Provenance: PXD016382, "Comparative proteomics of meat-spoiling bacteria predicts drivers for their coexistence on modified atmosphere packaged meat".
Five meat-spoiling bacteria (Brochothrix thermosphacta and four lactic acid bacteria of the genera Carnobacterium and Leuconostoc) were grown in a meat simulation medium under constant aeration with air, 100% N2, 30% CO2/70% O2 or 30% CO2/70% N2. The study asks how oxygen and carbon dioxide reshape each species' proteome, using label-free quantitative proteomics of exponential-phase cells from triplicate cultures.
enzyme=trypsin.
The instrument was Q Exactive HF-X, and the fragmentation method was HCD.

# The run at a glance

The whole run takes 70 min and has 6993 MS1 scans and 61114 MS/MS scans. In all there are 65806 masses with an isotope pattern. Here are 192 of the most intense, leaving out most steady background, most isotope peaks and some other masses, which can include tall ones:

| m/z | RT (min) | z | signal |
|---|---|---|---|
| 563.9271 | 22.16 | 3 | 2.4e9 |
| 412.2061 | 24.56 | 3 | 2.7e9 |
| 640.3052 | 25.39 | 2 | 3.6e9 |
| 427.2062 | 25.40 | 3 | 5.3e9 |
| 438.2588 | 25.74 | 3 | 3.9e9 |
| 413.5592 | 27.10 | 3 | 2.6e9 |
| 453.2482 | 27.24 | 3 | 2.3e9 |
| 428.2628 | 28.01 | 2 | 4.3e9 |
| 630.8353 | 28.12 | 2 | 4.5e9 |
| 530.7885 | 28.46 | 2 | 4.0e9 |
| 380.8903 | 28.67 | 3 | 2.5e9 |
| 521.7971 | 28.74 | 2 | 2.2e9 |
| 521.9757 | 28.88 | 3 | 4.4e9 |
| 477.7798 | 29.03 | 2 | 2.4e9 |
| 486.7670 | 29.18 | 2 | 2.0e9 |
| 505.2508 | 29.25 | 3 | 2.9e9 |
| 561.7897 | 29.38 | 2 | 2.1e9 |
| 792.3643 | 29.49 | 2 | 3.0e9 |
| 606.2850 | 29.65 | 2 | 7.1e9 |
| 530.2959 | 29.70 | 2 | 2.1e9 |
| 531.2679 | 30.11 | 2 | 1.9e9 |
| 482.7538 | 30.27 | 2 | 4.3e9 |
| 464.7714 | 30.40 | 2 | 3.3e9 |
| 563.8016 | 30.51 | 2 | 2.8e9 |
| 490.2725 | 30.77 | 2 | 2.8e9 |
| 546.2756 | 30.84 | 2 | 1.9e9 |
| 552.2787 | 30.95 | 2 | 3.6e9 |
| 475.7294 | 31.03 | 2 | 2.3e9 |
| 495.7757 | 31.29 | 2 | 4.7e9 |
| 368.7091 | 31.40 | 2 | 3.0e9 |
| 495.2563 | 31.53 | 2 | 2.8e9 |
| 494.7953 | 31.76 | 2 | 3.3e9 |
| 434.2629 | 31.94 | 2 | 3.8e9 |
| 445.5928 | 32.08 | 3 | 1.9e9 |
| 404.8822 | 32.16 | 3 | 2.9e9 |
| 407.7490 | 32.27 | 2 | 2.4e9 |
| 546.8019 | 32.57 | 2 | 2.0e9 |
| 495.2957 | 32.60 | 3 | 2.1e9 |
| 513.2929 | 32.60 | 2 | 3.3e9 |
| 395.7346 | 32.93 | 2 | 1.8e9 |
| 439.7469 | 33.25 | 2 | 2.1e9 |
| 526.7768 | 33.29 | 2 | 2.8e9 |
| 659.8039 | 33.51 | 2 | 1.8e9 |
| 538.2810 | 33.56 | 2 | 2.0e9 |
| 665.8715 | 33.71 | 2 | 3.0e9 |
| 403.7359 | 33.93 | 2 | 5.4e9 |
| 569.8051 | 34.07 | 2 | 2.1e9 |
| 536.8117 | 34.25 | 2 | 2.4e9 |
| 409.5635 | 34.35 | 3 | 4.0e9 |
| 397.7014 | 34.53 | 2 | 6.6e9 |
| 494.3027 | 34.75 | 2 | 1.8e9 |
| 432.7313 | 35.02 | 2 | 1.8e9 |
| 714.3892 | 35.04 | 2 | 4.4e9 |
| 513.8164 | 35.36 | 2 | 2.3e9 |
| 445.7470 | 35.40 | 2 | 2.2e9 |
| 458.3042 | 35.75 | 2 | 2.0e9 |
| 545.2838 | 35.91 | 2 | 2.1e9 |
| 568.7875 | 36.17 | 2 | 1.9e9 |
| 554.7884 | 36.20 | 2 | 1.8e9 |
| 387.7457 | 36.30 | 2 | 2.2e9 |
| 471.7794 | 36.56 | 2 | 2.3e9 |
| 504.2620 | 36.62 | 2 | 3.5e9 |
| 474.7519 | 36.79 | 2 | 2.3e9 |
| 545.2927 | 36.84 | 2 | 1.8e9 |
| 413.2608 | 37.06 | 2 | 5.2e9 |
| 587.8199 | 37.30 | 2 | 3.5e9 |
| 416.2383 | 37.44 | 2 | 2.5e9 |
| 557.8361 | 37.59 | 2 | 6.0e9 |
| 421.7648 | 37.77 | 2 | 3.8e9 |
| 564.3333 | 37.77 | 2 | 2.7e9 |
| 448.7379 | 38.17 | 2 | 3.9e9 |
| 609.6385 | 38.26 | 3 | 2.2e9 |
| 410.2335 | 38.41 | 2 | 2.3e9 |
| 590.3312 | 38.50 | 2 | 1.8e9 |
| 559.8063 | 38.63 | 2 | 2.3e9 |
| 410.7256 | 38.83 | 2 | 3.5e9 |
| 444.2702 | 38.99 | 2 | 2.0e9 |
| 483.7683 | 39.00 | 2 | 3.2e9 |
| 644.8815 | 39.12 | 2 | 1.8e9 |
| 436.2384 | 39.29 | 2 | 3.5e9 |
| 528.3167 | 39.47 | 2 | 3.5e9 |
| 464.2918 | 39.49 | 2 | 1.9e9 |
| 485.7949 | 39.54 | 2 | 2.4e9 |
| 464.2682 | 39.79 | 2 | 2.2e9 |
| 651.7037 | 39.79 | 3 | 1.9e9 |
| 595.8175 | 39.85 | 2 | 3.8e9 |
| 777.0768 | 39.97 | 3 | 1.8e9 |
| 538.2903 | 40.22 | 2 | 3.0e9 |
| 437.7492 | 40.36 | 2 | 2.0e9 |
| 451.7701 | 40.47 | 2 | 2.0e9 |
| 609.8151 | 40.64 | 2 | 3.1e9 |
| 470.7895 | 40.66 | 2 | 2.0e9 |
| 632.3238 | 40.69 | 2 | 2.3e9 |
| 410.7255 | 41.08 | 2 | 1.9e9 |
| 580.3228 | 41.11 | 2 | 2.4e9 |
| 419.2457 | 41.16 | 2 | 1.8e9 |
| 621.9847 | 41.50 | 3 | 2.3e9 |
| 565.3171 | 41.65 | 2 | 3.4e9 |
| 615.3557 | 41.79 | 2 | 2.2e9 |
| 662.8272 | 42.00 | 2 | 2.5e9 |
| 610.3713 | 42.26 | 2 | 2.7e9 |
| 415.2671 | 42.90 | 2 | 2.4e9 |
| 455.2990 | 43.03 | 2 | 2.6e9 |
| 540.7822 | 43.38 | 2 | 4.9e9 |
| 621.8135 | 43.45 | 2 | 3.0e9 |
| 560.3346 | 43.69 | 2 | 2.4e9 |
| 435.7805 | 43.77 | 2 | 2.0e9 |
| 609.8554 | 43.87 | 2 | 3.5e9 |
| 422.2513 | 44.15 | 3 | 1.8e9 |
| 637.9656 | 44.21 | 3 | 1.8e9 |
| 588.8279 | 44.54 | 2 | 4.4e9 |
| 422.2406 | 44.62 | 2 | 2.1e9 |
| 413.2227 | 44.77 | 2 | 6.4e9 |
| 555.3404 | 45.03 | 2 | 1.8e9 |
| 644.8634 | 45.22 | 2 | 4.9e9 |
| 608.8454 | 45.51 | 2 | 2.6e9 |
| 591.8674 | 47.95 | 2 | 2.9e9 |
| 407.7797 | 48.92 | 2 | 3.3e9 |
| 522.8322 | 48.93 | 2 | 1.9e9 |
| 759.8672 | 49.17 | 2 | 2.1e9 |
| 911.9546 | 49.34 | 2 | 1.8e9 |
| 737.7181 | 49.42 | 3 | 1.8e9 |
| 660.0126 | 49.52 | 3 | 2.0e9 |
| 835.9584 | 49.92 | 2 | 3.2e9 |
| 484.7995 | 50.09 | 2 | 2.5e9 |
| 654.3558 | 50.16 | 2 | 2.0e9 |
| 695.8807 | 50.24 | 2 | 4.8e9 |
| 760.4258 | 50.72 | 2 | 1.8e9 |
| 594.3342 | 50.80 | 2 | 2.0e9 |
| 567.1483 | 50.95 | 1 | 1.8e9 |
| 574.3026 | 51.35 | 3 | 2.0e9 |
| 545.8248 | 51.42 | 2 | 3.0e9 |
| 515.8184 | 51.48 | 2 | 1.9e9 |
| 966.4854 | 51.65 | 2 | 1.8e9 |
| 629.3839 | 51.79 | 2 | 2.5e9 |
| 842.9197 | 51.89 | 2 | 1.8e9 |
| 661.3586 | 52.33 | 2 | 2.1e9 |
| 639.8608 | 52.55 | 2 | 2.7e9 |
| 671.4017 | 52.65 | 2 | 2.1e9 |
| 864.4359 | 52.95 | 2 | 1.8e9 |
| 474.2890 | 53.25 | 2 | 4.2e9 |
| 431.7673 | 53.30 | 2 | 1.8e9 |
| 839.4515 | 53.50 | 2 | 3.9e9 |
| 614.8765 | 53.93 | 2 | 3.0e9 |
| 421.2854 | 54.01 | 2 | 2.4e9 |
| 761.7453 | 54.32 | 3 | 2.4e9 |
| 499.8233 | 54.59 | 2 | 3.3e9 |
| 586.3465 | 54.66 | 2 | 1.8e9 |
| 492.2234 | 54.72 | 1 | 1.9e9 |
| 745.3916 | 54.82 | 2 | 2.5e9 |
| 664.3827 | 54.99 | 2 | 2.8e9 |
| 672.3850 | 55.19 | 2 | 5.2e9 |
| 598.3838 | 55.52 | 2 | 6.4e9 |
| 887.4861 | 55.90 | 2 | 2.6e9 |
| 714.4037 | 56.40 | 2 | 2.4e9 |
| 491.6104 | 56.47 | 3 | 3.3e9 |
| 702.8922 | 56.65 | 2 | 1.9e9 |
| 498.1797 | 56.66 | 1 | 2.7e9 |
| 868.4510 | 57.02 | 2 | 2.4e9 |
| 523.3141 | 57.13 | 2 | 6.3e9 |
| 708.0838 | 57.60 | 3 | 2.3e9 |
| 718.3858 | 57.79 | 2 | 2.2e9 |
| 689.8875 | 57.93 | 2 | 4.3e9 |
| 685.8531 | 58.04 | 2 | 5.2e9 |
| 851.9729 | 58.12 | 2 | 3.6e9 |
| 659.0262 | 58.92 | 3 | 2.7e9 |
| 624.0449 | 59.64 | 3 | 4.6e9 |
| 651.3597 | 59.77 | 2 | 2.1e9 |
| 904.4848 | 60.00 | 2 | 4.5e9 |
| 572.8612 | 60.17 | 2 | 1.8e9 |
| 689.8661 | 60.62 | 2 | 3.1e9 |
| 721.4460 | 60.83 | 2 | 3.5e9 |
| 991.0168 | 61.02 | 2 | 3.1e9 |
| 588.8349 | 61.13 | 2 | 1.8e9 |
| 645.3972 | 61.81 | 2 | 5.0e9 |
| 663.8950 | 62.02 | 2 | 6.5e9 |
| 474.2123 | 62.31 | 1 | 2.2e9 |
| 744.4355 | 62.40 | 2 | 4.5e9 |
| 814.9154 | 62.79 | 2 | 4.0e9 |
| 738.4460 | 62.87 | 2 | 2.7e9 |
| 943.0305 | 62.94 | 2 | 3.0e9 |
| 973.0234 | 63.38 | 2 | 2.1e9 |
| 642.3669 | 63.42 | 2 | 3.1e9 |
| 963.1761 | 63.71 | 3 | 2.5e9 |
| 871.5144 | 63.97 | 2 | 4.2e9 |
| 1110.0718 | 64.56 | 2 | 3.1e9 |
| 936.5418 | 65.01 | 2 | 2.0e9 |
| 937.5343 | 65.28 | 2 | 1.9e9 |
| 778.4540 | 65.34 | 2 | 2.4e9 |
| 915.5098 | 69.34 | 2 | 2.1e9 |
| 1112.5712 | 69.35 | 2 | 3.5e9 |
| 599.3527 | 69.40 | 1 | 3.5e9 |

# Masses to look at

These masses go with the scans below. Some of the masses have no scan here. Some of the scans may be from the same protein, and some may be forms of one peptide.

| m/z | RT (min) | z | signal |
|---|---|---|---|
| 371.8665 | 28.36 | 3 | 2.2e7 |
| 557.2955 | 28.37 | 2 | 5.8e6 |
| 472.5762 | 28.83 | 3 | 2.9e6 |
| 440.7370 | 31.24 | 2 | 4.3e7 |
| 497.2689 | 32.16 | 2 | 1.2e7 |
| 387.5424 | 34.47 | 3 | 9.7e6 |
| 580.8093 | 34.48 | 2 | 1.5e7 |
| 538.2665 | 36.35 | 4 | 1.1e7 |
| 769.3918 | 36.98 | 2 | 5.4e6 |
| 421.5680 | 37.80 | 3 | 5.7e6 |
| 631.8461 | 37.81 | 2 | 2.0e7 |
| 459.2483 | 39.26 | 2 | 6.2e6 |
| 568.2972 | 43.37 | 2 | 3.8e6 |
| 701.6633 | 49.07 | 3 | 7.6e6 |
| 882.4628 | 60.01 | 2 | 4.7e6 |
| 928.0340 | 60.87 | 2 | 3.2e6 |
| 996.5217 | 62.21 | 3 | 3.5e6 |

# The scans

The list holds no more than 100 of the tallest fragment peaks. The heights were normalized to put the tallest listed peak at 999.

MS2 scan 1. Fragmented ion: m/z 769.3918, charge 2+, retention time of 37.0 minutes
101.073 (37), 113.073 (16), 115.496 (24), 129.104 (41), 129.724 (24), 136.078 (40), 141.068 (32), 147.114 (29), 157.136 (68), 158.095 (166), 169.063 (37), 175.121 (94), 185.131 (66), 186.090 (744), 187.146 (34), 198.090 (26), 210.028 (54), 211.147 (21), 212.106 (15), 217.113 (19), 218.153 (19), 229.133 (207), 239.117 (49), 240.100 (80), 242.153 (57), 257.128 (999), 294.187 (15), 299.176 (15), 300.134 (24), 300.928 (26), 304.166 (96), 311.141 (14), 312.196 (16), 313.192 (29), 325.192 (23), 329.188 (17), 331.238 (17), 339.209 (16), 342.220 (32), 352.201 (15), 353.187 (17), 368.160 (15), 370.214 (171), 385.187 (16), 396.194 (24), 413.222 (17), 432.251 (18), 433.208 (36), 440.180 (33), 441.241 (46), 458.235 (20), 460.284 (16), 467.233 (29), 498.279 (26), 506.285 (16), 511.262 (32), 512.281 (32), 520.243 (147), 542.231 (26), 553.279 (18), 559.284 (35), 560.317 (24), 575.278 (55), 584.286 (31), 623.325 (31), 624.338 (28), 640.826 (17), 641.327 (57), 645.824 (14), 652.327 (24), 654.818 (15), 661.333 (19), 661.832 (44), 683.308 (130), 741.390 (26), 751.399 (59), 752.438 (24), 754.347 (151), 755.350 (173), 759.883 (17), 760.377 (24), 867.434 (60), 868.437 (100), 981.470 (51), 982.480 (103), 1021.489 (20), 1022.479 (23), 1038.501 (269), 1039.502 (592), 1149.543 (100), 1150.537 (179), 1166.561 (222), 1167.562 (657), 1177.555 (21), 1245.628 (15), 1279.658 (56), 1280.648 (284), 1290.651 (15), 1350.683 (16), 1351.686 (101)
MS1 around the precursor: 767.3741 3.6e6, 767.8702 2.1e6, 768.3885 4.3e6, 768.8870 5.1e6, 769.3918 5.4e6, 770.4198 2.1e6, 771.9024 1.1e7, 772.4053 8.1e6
Proposed sequence: none found

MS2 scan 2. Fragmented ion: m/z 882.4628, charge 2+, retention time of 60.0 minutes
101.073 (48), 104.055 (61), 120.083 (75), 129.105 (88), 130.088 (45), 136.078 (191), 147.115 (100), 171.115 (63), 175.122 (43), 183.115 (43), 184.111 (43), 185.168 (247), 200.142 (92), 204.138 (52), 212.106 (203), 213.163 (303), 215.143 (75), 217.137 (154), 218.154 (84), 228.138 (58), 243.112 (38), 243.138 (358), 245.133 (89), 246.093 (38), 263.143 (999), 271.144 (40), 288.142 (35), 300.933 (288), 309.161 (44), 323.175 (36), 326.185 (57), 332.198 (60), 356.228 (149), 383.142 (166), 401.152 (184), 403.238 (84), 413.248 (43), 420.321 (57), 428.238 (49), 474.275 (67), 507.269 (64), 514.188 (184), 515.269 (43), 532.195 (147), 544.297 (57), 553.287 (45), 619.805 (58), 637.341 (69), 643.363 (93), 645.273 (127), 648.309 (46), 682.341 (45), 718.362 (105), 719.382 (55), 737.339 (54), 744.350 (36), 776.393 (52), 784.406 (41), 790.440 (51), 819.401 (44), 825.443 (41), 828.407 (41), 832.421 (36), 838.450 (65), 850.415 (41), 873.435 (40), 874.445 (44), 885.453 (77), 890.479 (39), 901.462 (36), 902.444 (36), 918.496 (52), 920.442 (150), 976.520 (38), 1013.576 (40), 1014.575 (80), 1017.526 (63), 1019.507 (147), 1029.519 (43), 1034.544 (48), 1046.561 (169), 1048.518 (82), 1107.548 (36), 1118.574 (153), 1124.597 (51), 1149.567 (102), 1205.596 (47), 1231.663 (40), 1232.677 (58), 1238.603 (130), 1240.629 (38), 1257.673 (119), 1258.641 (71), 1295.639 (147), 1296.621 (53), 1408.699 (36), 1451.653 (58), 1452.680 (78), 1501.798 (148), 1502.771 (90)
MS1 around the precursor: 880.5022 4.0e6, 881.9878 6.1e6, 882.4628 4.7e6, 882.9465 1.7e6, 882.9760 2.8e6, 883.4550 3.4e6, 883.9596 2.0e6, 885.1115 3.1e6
Proposed sequence: KQVGMVFQQPNPFPF
How sure: high
Source protein: Phosphate ABC transporter ATP-binding protein (pstB, A0A2R7ZY39)
Peak assignments: immonium Q = 101.073, immonium M = 104.055, immonium F = 120.083, y(2)-H2O = 245.133, y(2) = 263.143, VGM internal = 288.142, PNP internal = 309.161, b(3) = 356.228, b(4) = 413.248, y(4) = 507.269, b(9)-NH3 2+ = 515.269, b(5) = 544.297, b(6) = 643.363, y(6) = 718.362, b(7) = 790.440, precursor-H2O 2+ = 873.435, b(8)-NH3 = 901.462, b(8) = 918.496, b(9)-NH3 = 1029.519, b(9) = 1046.561, b(11)-NH3 = 1240.629, b(11) = 1257.673, y(12) = 1408.699, b(13) = 1501.798

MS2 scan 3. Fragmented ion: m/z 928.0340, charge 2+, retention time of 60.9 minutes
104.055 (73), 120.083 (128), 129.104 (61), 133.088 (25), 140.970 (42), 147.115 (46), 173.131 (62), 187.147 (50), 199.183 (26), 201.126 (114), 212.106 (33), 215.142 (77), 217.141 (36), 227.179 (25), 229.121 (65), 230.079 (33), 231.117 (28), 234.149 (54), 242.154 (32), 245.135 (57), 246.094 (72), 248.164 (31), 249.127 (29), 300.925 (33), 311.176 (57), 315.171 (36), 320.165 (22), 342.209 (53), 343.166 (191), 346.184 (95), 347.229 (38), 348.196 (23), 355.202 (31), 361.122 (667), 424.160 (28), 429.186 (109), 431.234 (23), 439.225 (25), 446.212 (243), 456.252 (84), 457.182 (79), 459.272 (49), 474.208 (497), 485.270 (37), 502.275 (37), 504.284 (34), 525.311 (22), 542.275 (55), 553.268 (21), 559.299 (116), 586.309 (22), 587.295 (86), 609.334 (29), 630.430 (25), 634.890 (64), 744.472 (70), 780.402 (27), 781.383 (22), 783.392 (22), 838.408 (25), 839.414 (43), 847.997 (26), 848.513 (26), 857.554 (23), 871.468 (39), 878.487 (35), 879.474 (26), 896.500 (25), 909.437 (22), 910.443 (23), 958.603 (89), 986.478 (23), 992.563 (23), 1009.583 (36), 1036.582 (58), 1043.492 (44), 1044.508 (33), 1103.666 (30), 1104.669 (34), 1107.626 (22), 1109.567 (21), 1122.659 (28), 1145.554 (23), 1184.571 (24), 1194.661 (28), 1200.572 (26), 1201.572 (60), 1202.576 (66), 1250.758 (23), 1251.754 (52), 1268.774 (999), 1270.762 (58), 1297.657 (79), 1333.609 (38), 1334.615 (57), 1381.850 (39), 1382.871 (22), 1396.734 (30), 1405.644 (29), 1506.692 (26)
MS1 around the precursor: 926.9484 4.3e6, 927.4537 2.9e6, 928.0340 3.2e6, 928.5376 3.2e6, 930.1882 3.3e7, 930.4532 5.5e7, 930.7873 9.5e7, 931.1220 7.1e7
Proposed sequence: MNDLIPNVTINGTVLLK
How sure: high
Source protein: Phosphate ABC transporter ATP-binding protein (pstB, A0A2R7ZY39)
Peak assignments: immonium M = 104.055, y(1)-H2O = 129.104, y(1) = 147.115, VT-CO internal = 173.131, TI-CO internal = 187.147, LI-CO internal = 199.183, VT internal = 201.126, PN internal = 212.106, TI internal = 215.142, LI internal = 227.179, DL internal = 229.121, ND internal = 230.079, b(2) = 246.094, PNV internal = 311.176, NVT internal = 315.171, DLI internal = 342.209, NDL internal = 343.166, b(3) = 361.122, a(4) = 446.212, NDLI internal = 456.252, b(4)-NH3 = 457.182, b(4) = 474.208, PNVTI internal = 525.311, a(5) = 559.299, b(5) = 587.295, y(6) = 630.430, y(12) 2+ = 634.890, y(7) = 744.472, y(8) = 857.554, y(9) = 958.603, y(12)-H2O = 1250.758, y(12)-NH3 = 1251.754, y(12) = 1268.774, y(13) = 1381.850

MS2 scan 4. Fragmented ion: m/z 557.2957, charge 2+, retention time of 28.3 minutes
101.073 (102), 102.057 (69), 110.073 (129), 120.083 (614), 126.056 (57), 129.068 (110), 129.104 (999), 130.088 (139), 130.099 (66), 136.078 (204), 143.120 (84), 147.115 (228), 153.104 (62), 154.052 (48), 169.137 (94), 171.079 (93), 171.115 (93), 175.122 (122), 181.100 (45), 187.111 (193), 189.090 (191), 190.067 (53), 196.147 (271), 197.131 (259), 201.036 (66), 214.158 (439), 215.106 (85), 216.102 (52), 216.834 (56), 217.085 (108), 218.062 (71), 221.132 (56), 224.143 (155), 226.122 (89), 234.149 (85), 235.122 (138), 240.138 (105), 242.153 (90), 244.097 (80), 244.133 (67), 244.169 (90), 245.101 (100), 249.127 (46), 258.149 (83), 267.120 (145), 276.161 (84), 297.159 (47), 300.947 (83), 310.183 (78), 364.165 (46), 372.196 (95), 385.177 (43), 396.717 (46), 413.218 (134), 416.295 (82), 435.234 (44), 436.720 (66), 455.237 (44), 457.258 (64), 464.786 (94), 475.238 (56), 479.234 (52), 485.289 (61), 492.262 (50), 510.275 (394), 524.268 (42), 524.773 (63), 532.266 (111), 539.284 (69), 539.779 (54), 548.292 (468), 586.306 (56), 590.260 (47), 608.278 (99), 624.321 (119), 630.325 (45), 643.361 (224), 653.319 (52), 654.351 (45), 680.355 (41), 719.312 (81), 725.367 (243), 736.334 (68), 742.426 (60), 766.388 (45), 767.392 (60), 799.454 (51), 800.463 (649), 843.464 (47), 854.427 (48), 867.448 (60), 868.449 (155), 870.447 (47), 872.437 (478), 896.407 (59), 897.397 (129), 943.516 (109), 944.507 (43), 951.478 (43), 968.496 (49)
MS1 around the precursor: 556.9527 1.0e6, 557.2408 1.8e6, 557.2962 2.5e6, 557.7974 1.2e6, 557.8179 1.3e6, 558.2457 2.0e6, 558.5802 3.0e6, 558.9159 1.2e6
Proposed sequence: QIFTNPHEK
How sure: high
Source protein: Phosphate ABC transporter ATP-binding protein (pstB, A0A2R7ZY39)
Peak assignments: a(1) = 101.073, immonium E = 102.057, immonium H = 110.073, immonium F = 120.083, y(1)-H2O = 129.104, y(1)-NH3 = 130.088, y(1) = 147.115, a(2) = 214.158, b(2)-H2O = 224.143, b(2) = 242.153, y(2)-H2O = 258.149, y(2) = 276.161, PHE internal = 364.165, b(3)-NH3 = 372.196, y(3) = 413.218, y(7) 2+ = 436.720, b(8)-H2O 2+ = 475.238, y(4)-H2O = 492.262, y(4) = 510.275, precursor-H2O 2+ = 548.292, b(5)-H2O = 586.306, y(5) = 624.321, y(6) = 725.367, y(7)-H2O = 854.427, y(7) = 872.437, y(8)-NH3 = 968.496

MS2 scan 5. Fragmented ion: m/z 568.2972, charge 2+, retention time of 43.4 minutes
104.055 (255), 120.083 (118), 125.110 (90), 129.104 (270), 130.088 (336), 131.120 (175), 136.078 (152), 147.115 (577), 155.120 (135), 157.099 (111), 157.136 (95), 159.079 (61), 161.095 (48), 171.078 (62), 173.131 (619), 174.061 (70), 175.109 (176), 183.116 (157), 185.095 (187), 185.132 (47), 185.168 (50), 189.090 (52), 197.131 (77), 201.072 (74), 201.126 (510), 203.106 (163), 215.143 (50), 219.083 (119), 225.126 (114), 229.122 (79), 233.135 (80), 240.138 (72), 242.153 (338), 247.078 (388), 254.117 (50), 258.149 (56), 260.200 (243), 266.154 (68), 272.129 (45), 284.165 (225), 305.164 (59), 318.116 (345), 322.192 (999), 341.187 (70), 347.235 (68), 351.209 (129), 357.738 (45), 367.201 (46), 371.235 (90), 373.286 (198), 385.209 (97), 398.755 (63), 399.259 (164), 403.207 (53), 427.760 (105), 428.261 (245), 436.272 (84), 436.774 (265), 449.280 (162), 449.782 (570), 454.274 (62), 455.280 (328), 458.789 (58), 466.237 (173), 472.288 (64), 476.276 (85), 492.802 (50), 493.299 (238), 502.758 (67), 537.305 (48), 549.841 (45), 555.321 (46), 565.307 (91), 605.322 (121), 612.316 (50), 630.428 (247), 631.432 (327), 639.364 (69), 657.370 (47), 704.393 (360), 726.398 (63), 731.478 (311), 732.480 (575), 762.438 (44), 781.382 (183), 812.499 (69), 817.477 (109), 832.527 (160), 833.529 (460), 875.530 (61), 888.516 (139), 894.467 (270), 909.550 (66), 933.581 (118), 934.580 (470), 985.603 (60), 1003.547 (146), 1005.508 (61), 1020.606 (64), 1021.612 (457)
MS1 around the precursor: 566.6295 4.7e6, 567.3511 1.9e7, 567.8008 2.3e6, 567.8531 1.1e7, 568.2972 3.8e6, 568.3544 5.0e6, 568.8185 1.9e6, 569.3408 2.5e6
Proposed sequence: MDAIVEESLK isolated at M+1
How sure: high
Source protein: Phosphate ABC transporter ATP-binding protein (pstB, A0A2R7ZY39)
Peak assignments: immonium M = 104.055, y(1)-H2O = 129.104, y(1)-NH3 = 130.088, y(1) = 147.115, a(2) = 219.083, b(2) = 247.078, y(2) = 260.200, b(3) = 318.116, y(3) = 347.235, y(4) = 476.276, y(5) = 605.322, y(6) = 704.393, y(7) = 817.477, y(8) = 888.516, y(9) = 1003.547

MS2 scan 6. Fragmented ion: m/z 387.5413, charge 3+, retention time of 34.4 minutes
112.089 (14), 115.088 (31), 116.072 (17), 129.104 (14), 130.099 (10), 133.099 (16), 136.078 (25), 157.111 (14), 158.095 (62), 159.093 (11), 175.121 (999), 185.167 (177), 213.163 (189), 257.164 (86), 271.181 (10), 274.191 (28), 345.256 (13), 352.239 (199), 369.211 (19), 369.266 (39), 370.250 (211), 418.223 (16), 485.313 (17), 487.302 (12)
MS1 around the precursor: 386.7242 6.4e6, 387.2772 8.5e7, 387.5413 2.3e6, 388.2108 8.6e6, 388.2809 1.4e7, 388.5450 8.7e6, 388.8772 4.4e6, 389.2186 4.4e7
Proposed sequence: AAVWEDVKDK
How sure: low
Source protein: Phosphate ABC transporter ATP-binding protein (pstB, A0A2R7ZY39), if the peptide is right
Peak assignments: a(2) = 115.088, immonium W = 159.093

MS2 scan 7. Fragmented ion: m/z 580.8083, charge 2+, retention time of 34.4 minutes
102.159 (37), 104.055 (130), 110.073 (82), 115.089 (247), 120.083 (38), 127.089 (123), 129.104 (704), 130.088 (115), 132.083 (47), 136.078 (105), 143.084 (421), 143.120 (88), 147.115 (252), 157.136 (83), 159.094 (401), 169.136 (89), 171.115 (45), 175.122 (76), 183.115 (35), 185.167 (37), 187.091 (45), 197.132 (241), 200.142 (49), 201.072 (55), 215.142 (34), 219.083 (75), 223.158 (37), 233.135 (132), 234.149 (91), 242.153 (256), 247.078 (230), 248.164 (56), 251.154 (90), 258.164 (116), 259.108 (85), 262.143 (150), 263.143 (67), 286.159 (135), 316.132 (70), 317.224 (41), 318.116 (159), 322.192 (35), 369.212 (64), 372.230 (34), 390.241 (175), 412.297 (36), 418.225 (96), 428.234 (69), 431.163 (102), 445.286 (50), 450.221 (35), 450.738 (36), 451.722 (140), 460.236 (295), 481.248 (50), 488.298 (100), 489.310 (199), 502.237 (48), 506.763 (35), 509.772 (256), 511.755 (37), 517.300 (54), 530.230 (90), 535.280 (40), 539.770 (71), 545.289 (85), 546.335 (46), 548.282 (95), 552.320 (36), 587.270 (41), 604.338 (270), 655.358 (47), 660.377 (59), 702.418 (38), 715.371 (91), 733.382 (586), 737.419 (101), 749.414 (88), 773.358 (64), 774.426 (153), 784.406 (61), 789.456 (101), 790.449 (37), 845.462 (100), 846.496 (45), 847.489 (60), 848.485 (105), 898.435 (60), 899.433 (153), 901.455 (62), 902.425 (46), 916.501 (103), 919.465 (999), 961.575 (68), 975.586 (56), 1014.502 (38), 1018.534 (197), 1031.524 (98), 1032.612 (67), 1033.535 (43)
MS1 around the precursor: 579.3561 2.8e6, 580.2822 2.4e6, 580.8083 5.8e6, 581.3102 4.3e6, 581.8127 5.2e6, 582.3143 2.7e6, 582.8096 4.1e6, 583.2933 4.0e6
Proposed sequence: AAVWEDVKDK
How sure: high
Source protein: Phosphate ABC transporter ATP-binding protein (pstB, A0A2R7ZY39)
Peak assignments: a(2) = 115.089, y(1)-H2O = 129.104, y(1)-NH3 = 130.088, b(2) = 143.084, AV-CO internal = 143.120, y(1) = 147.115, immonium W = 159.094, AV internal = 171.115, b(3) = 242.153, VW-CO internal = 258.164, y(2) = 262.143, VW internal = 286.159, WE internal = 316.132, y(3)-H2O = 372.230, y(3) = 390.241, b(4) = 428.234, WED internal = 431.163, y(7)-NH3 2+ = 451.722, y(7) 2+ = 460.236, y(4) = 489.310, y(8) 2+ = 509.772, VWED internal = 530.230, y(9) 2+ = 545.289, y(5) = 604.338, y(6)-H2O = 715.371, y(6) = 733.382, y(7)-H2O = 901.455, y(7) = 919.465, b(9) = 1014.502, y(8) = 1018.534

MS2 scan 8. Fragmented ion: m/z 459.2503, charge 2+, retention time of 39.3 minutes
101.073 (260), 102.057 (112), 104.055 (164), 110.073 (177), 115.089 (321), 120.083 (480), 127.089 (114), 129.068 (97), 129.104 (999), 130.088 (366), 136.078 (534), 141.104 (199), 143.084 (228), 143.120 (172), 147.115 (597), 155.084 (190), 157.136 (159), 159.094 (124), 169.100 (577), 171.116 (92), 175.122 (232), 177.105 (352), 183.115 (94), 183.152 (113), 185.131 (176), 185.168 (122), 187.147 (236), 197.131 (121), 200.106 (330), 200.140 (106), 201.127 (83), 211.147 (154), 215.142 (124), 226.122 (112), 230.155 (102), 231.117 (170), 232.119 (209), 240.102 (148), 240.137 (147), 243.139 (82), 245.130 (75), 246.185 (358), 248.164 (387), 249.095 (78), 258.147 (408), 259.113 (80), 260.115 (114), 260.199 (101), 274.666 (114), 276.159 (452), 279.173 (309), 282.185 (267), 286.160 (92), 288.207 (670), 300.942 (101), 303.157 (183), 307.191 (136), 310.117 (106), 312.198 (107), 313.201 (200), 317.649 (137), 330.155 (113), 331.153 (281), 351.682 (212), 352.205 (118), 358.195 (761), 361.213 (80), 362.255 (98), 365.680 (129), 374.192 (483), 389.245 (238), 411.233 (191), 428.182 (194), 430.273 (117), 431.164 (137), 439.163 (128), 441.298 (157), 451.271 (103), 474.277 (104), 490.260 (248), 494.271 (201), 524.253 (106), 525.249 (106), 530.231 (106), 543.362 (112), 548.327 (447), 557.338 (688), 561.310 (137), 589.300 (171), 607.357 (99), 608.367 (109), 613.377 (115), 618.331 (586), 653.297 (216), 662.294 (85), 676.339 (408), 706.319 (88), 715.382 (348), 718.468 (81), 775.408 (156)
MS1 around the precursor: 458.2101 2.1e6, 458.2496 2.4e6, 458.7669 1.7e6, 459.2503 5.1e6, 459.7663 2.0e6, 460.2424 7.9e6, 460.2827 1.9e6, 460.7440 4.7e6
Compared with scan 7, this peptide measures about 243.12 Da lighter. Shared peaks include scan 7's b(2) and y(1). Moved by the same mass: that scan's y(5) to 361.213 (y(3) here), y(6) to 490.260 (y(4) here), y(7) to 676.339 (y(5) here), y(8) to 775.408 (y(6) here).
Proposed sequence: AAVWEDVK
How sure: fairly high
Source protein: Phosphate ABC transporter ATP-binding protein (pstB, A0A2R7ZY39)
Peak assignments: immonium E = 102.057, a(2) = 115.089, y(1)-H2O = 129.104, y(1)-NH3 = 130.088, b(2) = 143.084, y(1) = 147.115, immonium W = 159.094, y(2) = 246.185, y(3) = 361.213, y(4) = 490.260, y(5) = 676.339, y(6) = 775.408

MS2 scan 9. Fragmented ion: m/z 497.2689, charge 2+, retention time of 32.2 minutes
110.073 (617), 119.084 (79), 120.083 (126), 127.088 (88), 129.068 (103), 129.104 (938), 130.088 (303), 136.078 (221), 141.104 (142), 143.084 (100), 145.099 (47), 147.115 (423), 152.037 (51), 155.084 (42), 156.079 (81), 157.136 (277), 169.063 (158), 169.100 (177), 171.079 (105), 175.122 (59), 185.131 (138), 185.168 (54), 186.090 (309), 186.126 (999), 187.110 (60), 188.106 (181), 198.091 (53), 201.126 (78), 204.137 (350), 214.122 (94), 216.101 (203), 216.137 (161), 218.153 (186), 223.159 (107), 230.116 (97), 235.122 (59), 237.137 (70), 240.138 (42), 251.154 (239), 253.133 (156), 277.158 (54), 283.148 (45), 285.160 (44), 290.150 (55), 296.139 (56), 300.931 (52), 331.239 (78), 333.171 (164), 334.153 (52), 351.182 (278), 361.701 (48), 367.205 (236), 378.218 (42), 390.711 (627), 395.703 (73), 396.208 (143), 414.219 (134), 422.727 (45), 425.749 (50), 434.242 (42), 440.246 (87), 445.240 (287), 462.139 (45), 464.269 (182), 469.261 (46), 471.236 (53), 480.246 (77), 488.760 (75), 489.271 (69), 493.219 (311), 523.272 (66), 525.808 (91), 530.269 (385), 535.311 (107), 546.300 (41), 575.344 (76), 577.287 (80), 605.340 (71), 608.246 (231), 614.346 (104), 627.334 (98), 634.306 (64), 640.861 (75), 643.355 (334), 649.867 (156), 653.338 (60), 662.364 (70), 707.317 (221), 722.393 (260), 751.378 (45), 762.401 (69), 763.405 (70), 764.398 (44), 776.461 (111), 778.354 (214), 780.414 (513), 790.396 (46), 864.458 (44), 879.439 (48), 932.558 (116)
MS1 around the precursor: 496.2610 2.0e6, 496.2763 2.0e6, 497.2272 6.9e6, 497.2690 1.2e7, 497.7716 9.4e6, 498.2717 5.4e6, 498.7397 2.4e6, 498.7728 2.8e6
Proposed sequence: NVHLYYGK
How sure: high
Source protein: Phosphate ABC transporter ATP-binding protein (pstB, A0A2R7ZY39)
Peak assignments: immonium H = 110.073, y(1)-H2O = 129.104, y(1)-NH3 = 130.088, immonium Y = 136.078, y(1) = 147.115, a(2) = 186.126, y(2)-NH3 = 187.110, y(2) = 204.137, b(2) = 214.122, b(3)-H2O = 333.171, b(3)-NH3 = 334.153, b(3) = 351.182, y(3) = 367.205, y(6) 2+ = 390.711, b(6) 2+ = 395.703, HLY internal = 414.219, y(7) 2+ = 440.246, b(4) = 464.269, precursor-NH3 2+ = 488.760, y(4) = 530.269, HLYY internal = 577.287, b(5) = 627.334, y(5) = 643.355, a(6) = 762.401, y(6) = 780.414, b(6) = 790.396

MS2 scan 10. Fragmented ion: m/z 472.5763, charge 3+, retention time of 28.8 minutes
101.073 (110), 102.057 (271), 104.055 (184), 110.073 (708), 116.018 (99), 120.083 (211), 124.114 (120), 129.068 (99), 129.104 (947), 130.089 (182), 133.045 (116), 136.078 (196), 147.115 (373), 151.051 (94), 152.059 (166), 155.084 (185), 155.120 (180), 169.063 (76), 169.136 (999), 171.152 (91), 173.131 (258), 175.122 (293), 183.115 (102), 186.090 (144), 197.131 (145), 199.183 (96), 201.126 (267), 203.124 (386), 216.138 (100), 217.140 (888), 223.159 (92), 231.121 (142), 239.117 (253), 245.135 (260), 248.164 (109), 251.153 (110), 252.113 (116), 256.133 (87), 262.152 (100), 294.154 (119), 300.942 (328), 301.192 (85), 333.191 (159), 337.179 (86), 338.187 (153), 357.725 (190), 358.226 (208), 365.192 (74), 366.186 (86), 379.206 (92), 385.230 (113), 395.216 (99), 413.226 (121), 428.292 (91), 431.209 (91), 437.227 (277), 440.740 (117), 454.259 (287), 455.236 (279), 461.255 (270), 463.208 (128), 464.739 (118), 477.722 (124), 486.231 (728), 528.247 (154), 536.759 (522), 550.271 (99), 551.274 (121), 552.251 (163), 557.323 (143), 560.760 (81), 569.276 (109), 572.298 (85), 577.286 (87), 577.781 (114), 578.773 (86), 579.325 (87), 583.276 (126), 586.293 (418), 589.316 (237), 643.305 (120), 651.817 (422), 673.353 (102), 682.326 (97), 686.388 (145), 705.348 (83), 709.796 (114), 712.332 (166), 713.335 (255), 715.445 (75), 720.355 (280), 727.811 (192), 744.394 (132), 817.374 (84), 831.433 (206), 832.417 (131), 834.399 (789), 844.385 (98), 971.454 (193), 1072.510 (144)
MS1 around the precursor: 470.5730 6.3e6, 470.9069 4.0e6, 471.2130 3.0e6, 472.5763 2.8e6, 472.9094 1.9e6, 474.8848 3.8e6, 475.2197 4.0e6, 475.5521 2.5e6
Proposed sequence: IMVTHNMQQASR
How sure: high
Source protein: Phosphate ABC transporter ATP-binding protein (pstB, A0A2R7ZY39)
Peak assignments: immonium Q = 101.073, immonium M = 104.055, immonium H = 110.073, y(1) = 175.122, a(2) = 217.140, b(2) = 245.135, y(2) = 262.152, y(3) = 333.191, VTH internal = 338.187, y(4) = 461.255, y(8)-NH3 2+ = 477.722, y(8) 2+ = 486.231, y(9)-NH3 2+ = 528.247, y(9) 2+ = 536.759, b(10)-NH3 2+ = 569.276, y(10)-H2O 2+ = 577.286, b(10) 2+ = 577.781, y(10) 2+ = 586.293, y(5) = 589.316, y(11)-NH3 2+ = 643.305, y(11) 2+ = 651.817, y(6) = 720.355, y(7)-NH3 = 817.374, y(7) = 834.399, y(8) = 971.454, y(9) = 1072.510

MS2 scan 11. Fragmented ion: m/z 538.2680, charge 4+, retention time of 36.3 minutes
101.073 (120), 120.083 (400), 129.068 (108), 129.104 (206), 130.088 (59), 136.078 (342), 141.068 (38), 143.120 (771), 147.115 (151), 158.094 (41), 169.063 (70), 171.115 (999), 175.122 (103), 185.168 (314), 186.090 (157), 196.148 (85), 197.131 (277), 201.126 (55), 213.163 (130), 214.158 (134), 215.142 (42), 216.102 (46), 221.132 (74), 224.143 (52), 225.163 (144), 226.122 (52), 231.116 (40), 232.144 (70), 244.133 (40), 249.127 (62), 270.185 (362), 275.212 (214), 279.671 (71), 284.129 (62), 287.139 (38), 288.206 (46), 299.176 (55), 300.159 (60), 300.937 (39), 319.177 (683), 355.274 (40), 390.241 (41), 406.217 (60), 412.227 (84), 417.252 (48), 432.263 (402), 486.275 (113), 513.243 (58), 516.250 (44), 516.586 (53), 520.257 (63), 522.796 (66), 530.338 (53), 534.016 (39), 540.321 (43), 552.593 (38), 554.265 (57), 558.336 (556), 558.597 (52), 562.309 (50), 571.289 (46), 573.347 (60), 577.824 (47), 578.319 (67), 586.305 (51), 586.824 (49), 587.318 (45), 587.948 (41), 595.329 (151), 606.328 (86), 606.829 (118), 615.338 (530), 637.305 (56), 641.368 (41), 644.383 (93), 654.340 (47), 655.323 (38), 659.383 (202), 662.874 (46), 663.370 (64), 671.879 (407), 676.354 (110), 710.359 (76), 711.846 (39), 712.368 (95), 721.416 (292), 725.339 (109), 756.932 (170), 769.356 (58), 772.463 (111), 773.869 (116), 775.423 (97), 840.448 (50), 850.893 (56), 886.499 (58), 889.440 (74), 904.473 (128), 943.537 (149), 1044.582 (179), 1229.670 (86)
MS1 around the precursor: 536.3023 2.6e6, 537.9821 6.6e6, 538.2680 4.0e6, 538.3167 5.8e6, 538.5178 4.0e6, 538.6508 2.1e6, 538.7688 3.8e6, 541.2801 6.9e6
Proposed sequence: QIFTNPHEKETDDYISGR
How sure: high
Source protein: Phosphate ABC transporter ATP-binding protein (pstB, A0A2R7ZY39)
Peak assignments: a(1) = 101.073, immonium F = 120.083, immonium Y = 136.078, y(1)-NH3 = 158.094, y(1) = 175.122, a(2) = 214.158, b(2)-H2O = 224.143, y(2) = 232.144, y(3) = 319.177, y(4) = 432.263, y(13) 3+ = 516.250, y(13) 3+ iso1 = 516.586, precursor-NH3 4+ = 534.016, y(14) 3+ = 554.265, b(5)-H2O = 586.305, y(15) 3+ = 587.948, y(5) = 595.329, y(6) = 710.359, b(12)-H2O 2+ = 711.846, y(12) 2+ = 725.339, b(13)-H2O 2+ = 769.356, y(13) 2+ = 773.869, b(14)-H2O 2+ = 850.893
Probably mixed in: VAVIGQTGNLTPADKK (3+, m/z 537.98): y(1) = 147.115, b(2) = 171.115, b(3) = 270.185, y(2) = 275.212, y(3) = 390.241, y(5) = 558.336, y(6) = 659.383, y(7) = 772.463, y(9) = 943.537, y(10) = 1044.582, y(12) = 1229.670

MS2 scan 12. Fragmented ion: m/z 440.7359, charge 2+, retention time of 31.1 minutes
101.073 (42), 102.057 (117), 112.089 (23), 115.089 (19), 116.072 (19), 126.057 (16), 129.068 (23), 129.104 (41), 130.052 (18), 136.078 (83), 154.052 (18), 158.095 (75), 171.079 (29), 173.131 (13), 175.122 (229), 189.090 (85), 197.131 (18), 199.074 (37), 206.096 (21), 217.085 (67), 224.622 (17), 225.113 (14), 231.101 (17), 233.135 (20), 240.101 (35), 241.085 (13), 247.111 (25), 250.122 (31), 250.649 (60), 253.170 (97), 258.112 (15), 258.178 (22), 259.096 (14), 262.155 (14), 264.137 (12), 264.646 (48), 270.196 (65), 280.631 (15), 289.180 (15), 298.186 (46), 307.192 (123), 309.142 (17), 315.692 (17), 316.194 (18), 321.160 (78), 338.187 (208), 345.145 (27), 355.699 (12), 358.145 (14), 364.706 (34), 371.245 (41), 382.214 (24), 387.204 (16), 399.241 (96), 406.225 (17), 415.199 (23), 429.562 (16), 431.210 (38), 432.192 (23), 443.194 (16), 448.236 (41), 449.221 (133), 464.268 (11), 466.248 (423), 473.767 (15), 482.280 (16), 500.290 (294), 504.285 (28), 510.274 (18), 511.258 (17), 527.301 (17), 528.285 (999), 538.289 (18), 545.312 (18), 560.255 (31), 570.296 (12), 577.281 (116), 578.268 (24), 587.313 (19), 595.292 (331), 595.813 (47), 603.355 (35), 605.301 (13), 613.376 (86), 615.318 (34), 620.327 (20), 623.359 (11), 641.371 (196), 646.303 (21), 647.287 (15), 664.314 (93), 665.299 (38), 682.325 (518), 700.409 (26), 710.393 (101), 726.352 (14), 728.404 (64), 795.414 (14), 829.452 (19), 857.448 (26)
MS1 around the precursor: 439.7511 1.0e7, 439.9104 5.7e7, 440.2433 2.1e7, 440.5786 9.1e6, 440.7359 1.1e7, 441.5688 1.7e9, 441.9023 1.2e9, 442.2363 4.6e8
Proposed sequence: NYVIESR
How sure: very low
Source protein: Phosphate ABC transporter ATP-binding protein (pstB, A0A2R7ZY39), if the peptide is right
Peak assignments: immonium Y = 136.078, y(1)-NH3 = 158.095, y(1) = 175.122, a(2) = 250.122, y(2) = 262.155, y(4) = 504.285, y(5) = 603.355

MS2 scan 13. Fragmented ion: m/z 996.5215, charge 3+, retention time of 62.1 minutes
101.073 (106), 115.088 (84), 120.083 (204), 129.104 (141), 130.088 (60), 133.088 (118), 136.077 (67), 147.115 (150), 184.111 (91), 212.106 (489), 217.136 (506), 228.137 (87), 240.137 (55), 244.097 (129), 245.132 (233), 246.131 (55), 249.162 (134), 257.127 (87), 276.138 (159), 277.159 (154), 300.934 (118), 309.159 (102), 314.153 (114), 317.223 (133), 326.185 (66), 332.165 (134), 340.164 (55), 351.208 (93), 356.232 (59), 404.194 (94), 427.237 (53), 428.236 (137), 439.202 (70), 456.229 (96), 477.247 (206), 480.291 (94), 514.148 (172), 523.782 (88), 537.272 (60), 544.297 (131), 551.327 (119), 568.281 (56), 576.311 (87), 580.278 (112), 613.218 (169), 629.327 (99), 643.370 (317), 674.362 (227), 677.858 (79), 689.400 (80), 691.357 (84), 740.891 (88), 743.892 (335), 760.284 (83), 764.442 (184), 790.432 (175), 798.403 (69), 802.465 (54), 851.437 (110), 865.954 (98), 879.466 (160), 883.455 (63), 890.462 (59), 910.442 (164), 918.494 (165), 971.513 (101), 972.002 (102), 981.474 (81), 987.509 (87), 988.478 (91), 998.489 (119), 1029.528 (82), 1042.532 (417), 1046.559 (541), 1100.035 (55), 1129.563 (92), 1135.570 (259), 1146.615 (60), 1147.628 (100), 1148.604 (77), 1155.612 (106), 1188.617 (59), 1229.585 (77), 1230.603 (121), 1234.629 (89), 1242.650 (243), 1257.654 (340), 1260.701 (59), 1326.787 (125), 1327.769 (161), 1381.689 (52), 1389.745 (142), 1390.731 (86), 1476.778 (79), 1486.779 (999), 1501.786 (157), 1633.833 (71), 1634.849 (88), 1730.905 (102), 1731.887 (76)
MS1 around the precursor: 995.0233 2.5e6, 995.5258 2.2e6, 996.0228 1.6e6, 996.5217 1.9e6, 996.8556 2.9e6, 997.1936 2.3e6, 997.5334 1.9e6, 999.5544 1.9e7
Relative to scan 2, this peptide measures about 1223.63 Da heavier. Shared peaks include that scan's b(3), b(5), b(6), b(7), b(8), b(9), b(11) and b(13). Moved by the same mass: that scan's y(2) to 1486.779 (y(13) here), y(4) to 1730.905 (y(15) here).
Proposed sequence: KQVGMVFQQPNPFPFSIYDNVAYGLK
How sure: high
Source protein: Phosphate ABC transporter ATP-binding protein (pstB, A0A2R7ZY39)
Peak assignments: immonium Q = 101.073, immonium F = 120.083, y(1)-H2O = 129.104, y(1)-NH3 = 130.088, immonium Y = 136.077, y(1) = 147.115, PN-CO internal = 184.111, PN internal = 212.106, PF-CO internal = 217.136, QV internal = 228.137, b(2)-NH3 = 240.137, PF internal = 245.132, IY-CO internal = 249.162, QQ internal = 257.127, FQ internal = 276.138, IY internal = 277.159, PNP internal = 309.159, PFS-H2O internal = 314.153, y(3) = 317.223, PFS internal = 332.165, QPN internal = 340.164, b(3) = 356.232, FQQ internal = 404.194, PNPF internal = 456.229, y(4) = 480.291, b(9) 2+ = 523.782, b(5) = 544.297, y(5) = 551.327, b(11) 2+ = 629.327, b(6) = 643.370, b(12) 2+ = 677.858, y(13) 2+ = 743.892, y(7) = 764.442, b(7) = 790.432, y(15) 2+ = 865.954, y(8) = 879.466, b(8) = 918.494, y(17) 2+ = 971.513, b(9)-NH3 = 1029.528, y(9) = 1042.532, b(9) = 1046.559, y(10) = 1155.612, y(11) = 1242.650, b(11) = 1257.654, y(12) = 1389.745, y(13) = 1486.779, b(13) = 1501.786, y(14) = 1633.833, y(14) iso1 = 1634.849, y(15) = 1730.905

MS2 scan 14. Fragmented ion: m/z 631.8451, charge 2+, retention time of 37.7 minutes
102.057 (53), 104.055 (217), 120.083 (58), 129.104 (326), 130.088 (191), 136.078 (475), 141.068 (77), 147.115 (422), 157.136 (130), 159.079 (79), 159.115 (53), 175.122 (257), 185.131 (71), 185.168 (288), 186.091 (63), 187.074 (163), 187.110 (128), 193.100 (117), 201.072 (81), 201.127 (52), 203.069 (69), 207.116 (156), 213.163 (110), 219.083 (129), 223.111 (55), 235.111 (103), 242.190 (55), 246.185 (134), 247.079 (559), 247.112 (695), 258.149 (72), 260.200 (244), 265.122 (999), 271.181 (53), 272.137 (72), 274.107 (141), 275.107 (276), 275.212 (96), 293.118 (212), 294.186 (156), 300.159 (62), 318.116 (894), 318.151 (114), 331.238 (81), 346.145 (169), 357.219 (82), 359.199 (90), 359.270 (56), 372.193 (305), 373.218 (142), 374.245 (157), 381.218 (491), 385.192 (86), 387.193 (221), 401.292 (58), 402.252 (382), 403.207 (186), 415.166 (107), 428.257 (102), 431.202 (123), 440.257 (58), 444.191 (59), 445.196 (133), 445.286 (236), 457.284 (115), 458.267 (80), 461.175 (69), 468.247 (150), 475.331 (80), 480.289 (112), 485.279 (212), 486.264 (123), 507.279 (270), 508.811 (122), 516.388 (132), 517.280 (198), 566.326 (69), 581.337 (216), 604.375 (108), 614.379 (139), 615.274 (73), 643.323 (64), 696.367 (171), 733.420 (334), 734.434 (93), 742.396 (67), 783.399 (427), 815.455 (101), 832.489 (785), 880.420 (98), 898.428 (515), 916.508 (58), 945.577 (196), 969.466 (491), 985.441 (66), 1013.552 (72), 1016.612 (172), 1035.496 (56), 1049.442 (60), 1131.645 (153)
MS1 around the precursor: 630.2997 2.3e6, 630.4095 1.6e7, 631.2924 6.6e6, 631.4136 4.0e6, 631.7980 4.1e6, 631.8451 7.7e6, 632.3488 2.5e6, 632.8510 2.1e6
Proposed sequence: MDAIVEESLKK
How sure: high
Source protein: Phosphate ABC transporter ATP-binding protein (pstB, A0A2R7ZY39)
Peak assignments: immonium E = 102.057, immonium M = 104.055, y(1)-H2O = 129.104, y(1)-NH3 = 130.088, y(1) = 147.115, a(2) = 219.083, b(2) = 247.079, y(2) = 275.212, DAI internal = 300.159, b(3) = 318.116, a(4) = 403.207, b(4) = 431.202, VEES internal = 445.196, ESLK internal = 458.267, y(4) = 475.331, y(9) 2+ = 508.811, y(10) 2+ = 566.326, y(5) = 604.375, y(6) = 733.420, y(7) = 832.489, y(8) = 945.577, y(9) = 1016.612, y(10) = 1131.645
Probably mixed in: EYADSDTVSFK (2+, m/z 631.29): b(2) = 293.118, y(2) = 294.186, y(3) = 381.218, y(4) = 480.289, y(5) = 581.337, y(6) = 696.367, y(7) = 783.399, y(8) = 898.428, y(9) = 969.466

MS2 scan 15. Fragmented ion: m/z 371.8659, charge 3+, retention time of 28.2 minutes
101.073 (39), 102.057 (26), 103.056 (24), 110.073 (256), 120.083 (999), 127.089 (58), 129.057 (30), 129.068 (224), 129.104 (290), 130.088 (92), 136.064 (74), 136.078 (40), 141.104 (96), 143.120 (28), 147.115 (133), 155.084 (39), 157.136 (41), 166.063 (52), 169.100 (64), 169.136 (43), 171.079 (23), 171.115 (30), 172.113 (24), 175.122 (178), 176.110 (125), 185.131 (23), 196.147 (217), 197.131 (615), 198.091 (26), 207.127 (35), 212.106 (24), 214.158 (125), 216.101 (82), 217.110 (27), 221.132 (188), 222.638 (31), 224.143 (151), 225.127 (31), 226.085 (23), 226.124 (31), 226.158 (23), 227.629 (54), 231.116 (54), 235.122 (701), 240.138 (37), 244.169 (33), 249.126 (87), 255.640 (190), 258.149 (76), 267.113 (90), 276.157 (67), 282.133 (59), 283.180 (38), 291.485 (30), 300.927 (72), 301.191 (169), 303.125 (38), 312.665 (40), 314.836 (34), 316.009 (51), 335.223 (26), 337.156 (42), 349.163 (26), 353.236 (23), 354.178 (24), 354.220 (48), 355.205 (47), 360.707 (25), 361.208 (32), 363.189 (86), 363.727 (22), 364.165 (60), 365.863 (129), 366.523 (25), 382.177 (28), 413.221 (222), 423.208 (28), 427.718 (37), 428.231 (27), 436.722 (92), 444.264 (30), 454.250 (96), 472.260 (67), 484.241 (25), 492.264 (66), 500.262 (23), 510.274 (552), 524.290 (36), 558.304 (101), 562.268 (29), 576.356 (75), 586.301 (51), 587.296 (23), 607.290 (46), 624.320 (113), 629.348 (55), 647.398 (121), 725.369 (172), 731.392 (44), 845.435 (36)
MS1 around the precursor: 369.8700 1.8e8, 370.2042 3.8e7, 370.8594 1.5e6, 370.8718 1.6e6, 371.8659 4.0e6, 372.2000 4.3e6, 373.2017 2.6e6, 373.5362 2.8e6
Same neutral mass as scan 4, at another charge and at about the same time. The peaks in common include that scan's y(1), y(2), y(3), y(4), y(5), y(6) and y(7) 2+.
Proposed sequence: QIFTNPHEK
How sure: high
Source protein: Phosphate ABC transporter ATP-binding protein (pstB, A0A2R7ZY39)
Peak assignments: a(1) = 101.073, immonium E = 102.057, immonium H = 110.073, immonium F = 120.083, y(1)-H2O = 129.104, y(1)-NH3 = 130.088, y(1) = 147.115, TN-H2O internal = 198.091, PH-CO internal = 207.127, NP internal = 212.106, a(2) = 214.158, TN internal = 216.101, FT-CO internal = 221.132, b(2)-H2O = 224.143, b(2)-NH3 = 225.127, FT-H2O internal = 231.116, PH internal = 235.122, FT internal = 249.126, y(4) 2+ = 255.640, y(2)-H2O = 258.149, HE internal = 267.113, y(2) = 276.157, y(7) 3+ = 291.485, y(5) 2+ = 312.665, y(6)-H2O 2+ = 354.178, y(6) 2+ = 363.189, PHE internal = 364.165, precursor-H2O 3+ = 365.863, y(3) = 413.221, y(7)-H2O 2+ = 427.718, y(7) 2+ = 436.722, b(4)-H2O = 472.260, b(8) 2+ = 484.241, y(4)-H2O = 492.264, y(4) = 510.274, b(5)-H2O = 586.301, b(5)-NH3 = 587.296, y(5)-NH3 = 607.290, y(5) = 624.320, y(6) = 725.369

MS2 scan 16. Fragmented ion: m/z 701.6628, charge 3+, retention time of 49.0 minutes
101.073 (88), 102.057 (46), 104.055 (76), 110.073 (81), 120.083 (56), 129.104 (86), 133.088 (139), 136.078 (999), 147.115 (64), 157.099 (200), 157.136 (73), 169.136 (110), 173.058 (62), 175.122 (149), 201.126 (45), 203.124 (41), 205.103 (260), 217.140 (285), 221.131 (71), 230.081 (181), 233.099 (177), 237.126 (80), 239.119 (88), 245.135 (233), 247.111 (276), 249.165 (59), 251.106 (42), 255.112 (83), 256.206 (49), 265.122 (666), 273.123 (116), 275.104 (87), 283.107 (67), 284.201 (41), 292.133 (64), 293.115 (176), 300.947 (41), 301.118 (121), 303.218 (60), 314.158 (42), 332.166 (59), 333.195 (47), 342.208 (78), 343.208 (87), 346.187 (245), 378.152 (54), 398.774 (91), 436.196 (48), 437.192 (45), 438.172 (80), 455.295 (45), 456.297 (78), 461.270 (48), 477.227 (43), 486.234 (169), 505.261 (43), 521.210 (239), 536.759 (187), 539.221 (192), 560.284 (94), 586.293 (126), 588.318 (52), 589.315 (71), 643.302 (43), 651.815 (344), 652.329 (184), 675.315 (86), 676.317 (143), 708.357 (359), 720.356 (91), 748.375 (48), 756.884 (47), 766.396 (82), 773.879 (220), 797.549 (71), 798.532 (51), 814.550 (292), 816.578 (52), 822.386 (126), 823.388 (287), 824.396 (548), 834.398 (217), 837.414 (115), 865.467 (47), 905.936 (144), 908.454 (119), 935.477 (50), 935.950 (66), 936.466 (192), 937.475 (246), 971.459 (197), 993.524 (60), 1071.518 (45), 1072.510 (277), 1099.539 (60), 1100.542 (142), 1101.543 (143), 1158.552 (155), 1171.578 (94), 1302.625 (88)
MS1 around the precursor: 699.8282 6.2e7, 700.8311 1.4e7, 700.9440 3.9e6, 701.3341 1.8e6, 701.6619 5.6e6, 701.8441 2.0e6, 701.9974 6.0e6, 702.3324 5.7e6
Compared with scan 10, this peptide measures about 687.26 Da heavier. The peaks in common include scan 10's y(6), y(7), y(8), y(8) 2+, y(9), y(9) 2+, y(10) 2+ and y(11) 2+.
Proposed sequence: EYYTMIMVTHNMQQASR
How sure: high
Source protein: Phosphate ABC transporter ATP-binding protein (pstB, A0A2R7ZY39)
Peak assignments: immonium Q = 101.073, a(1) = 102.057, immonium M = 104.055, immonium H = 110.073, immonium Y = 136.078, y(1) = 175.122, VT internal = 201.126, TM-CO internal = 205.103, MI-CO internal = 217.140, TM internal = 233.099, TH internal = 239.119, MI internal = 245.135, a(2) = 265.122, b(2)-H2O = 275.104, b(2) = 293.115, MVT-H2O internal = 314.158, MVT internal = 332.166, y(3) = 333.195, TMI internal = 346.187, b(3)-H2O = 438.172, y(8)-H2O 2+ = 477.227, y(8) 2+ = 486.234, y(9) 2+ = 536.759, b(4)-H2O = 539.221, y(10) 2+ = 586.293, y(5) = 589.315, y(11)-NH3 2+ = 643.302, y(11) 2+ = 651.815, y(12) 2+ = 708.357, y(6) = 720.356, y(13) 2+ = 773.879, y(14) 2+ = 824.396, y(7) = 834.398, y(15) 2+ = 905.936, y(8) = 971.459, y(9) = 1072.510, y(10) = 1171.578, y(11) = 1302.625

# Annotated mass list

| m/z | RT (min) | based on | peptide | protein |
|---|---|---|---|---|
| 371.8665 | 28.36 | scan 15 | QIFTNPHEK | pstB |
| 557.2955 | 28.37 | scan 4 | QIFTNPHEK | pstB |
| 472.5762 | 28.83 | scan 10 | IMVTHNMQQASR | pstB |
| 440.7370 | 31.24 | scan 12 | NYVIESR (only a guess) | pstB, if the peptide is right |
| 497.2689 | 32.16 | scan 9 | NVHLYYGK | pstB |
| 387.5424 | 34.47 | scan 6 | AAVWEDVKDK (uncertain) | pstB, if the peptide is right |
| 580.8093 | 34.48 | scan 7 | AAVWEDVKDK | pstB |
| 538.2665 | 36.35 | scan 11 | QIFTNPHEKETDDYISGR | pstB |
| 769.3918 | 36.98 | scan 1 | unlabelled | - |
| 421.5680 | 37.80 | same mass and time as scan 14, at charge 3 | MDAIVEESLKK | pstB |
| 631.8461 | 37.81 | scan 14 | MDAIVEESLKK | pstB |
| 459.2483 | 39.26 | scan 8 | AAVWEDVK | pstB |
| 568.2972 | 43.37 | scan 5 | MDAIVEESLK isolated at M+1 | pstB |
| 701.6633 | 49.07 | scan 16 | EYYTMIMVTHNMQQASR | pstB |
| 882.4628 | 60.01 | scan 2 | KQVGMVFQQPNPFPF | pstB |
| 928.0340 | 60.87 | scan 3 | MNDLIPNVTINGTVLLK | pstB |
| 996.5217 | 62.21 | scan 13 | KQVGMVFQQPNPFPFSIYDNVAYGLK | pstB |

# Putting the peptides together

- Scans 2, 3, 4, 5, 7, 8, 9, 10, 11, 13, 14, 15 and 16: 12 peptides of Phosphate ABC transporter ATP-binding protein (pstB, A0A2R7ZY39). These scans cover residues 12-19, 56-72, 88-113, 123-143, 198-214 and 235-252 of its 254 residues. Scans 6 and 12 may belong here too.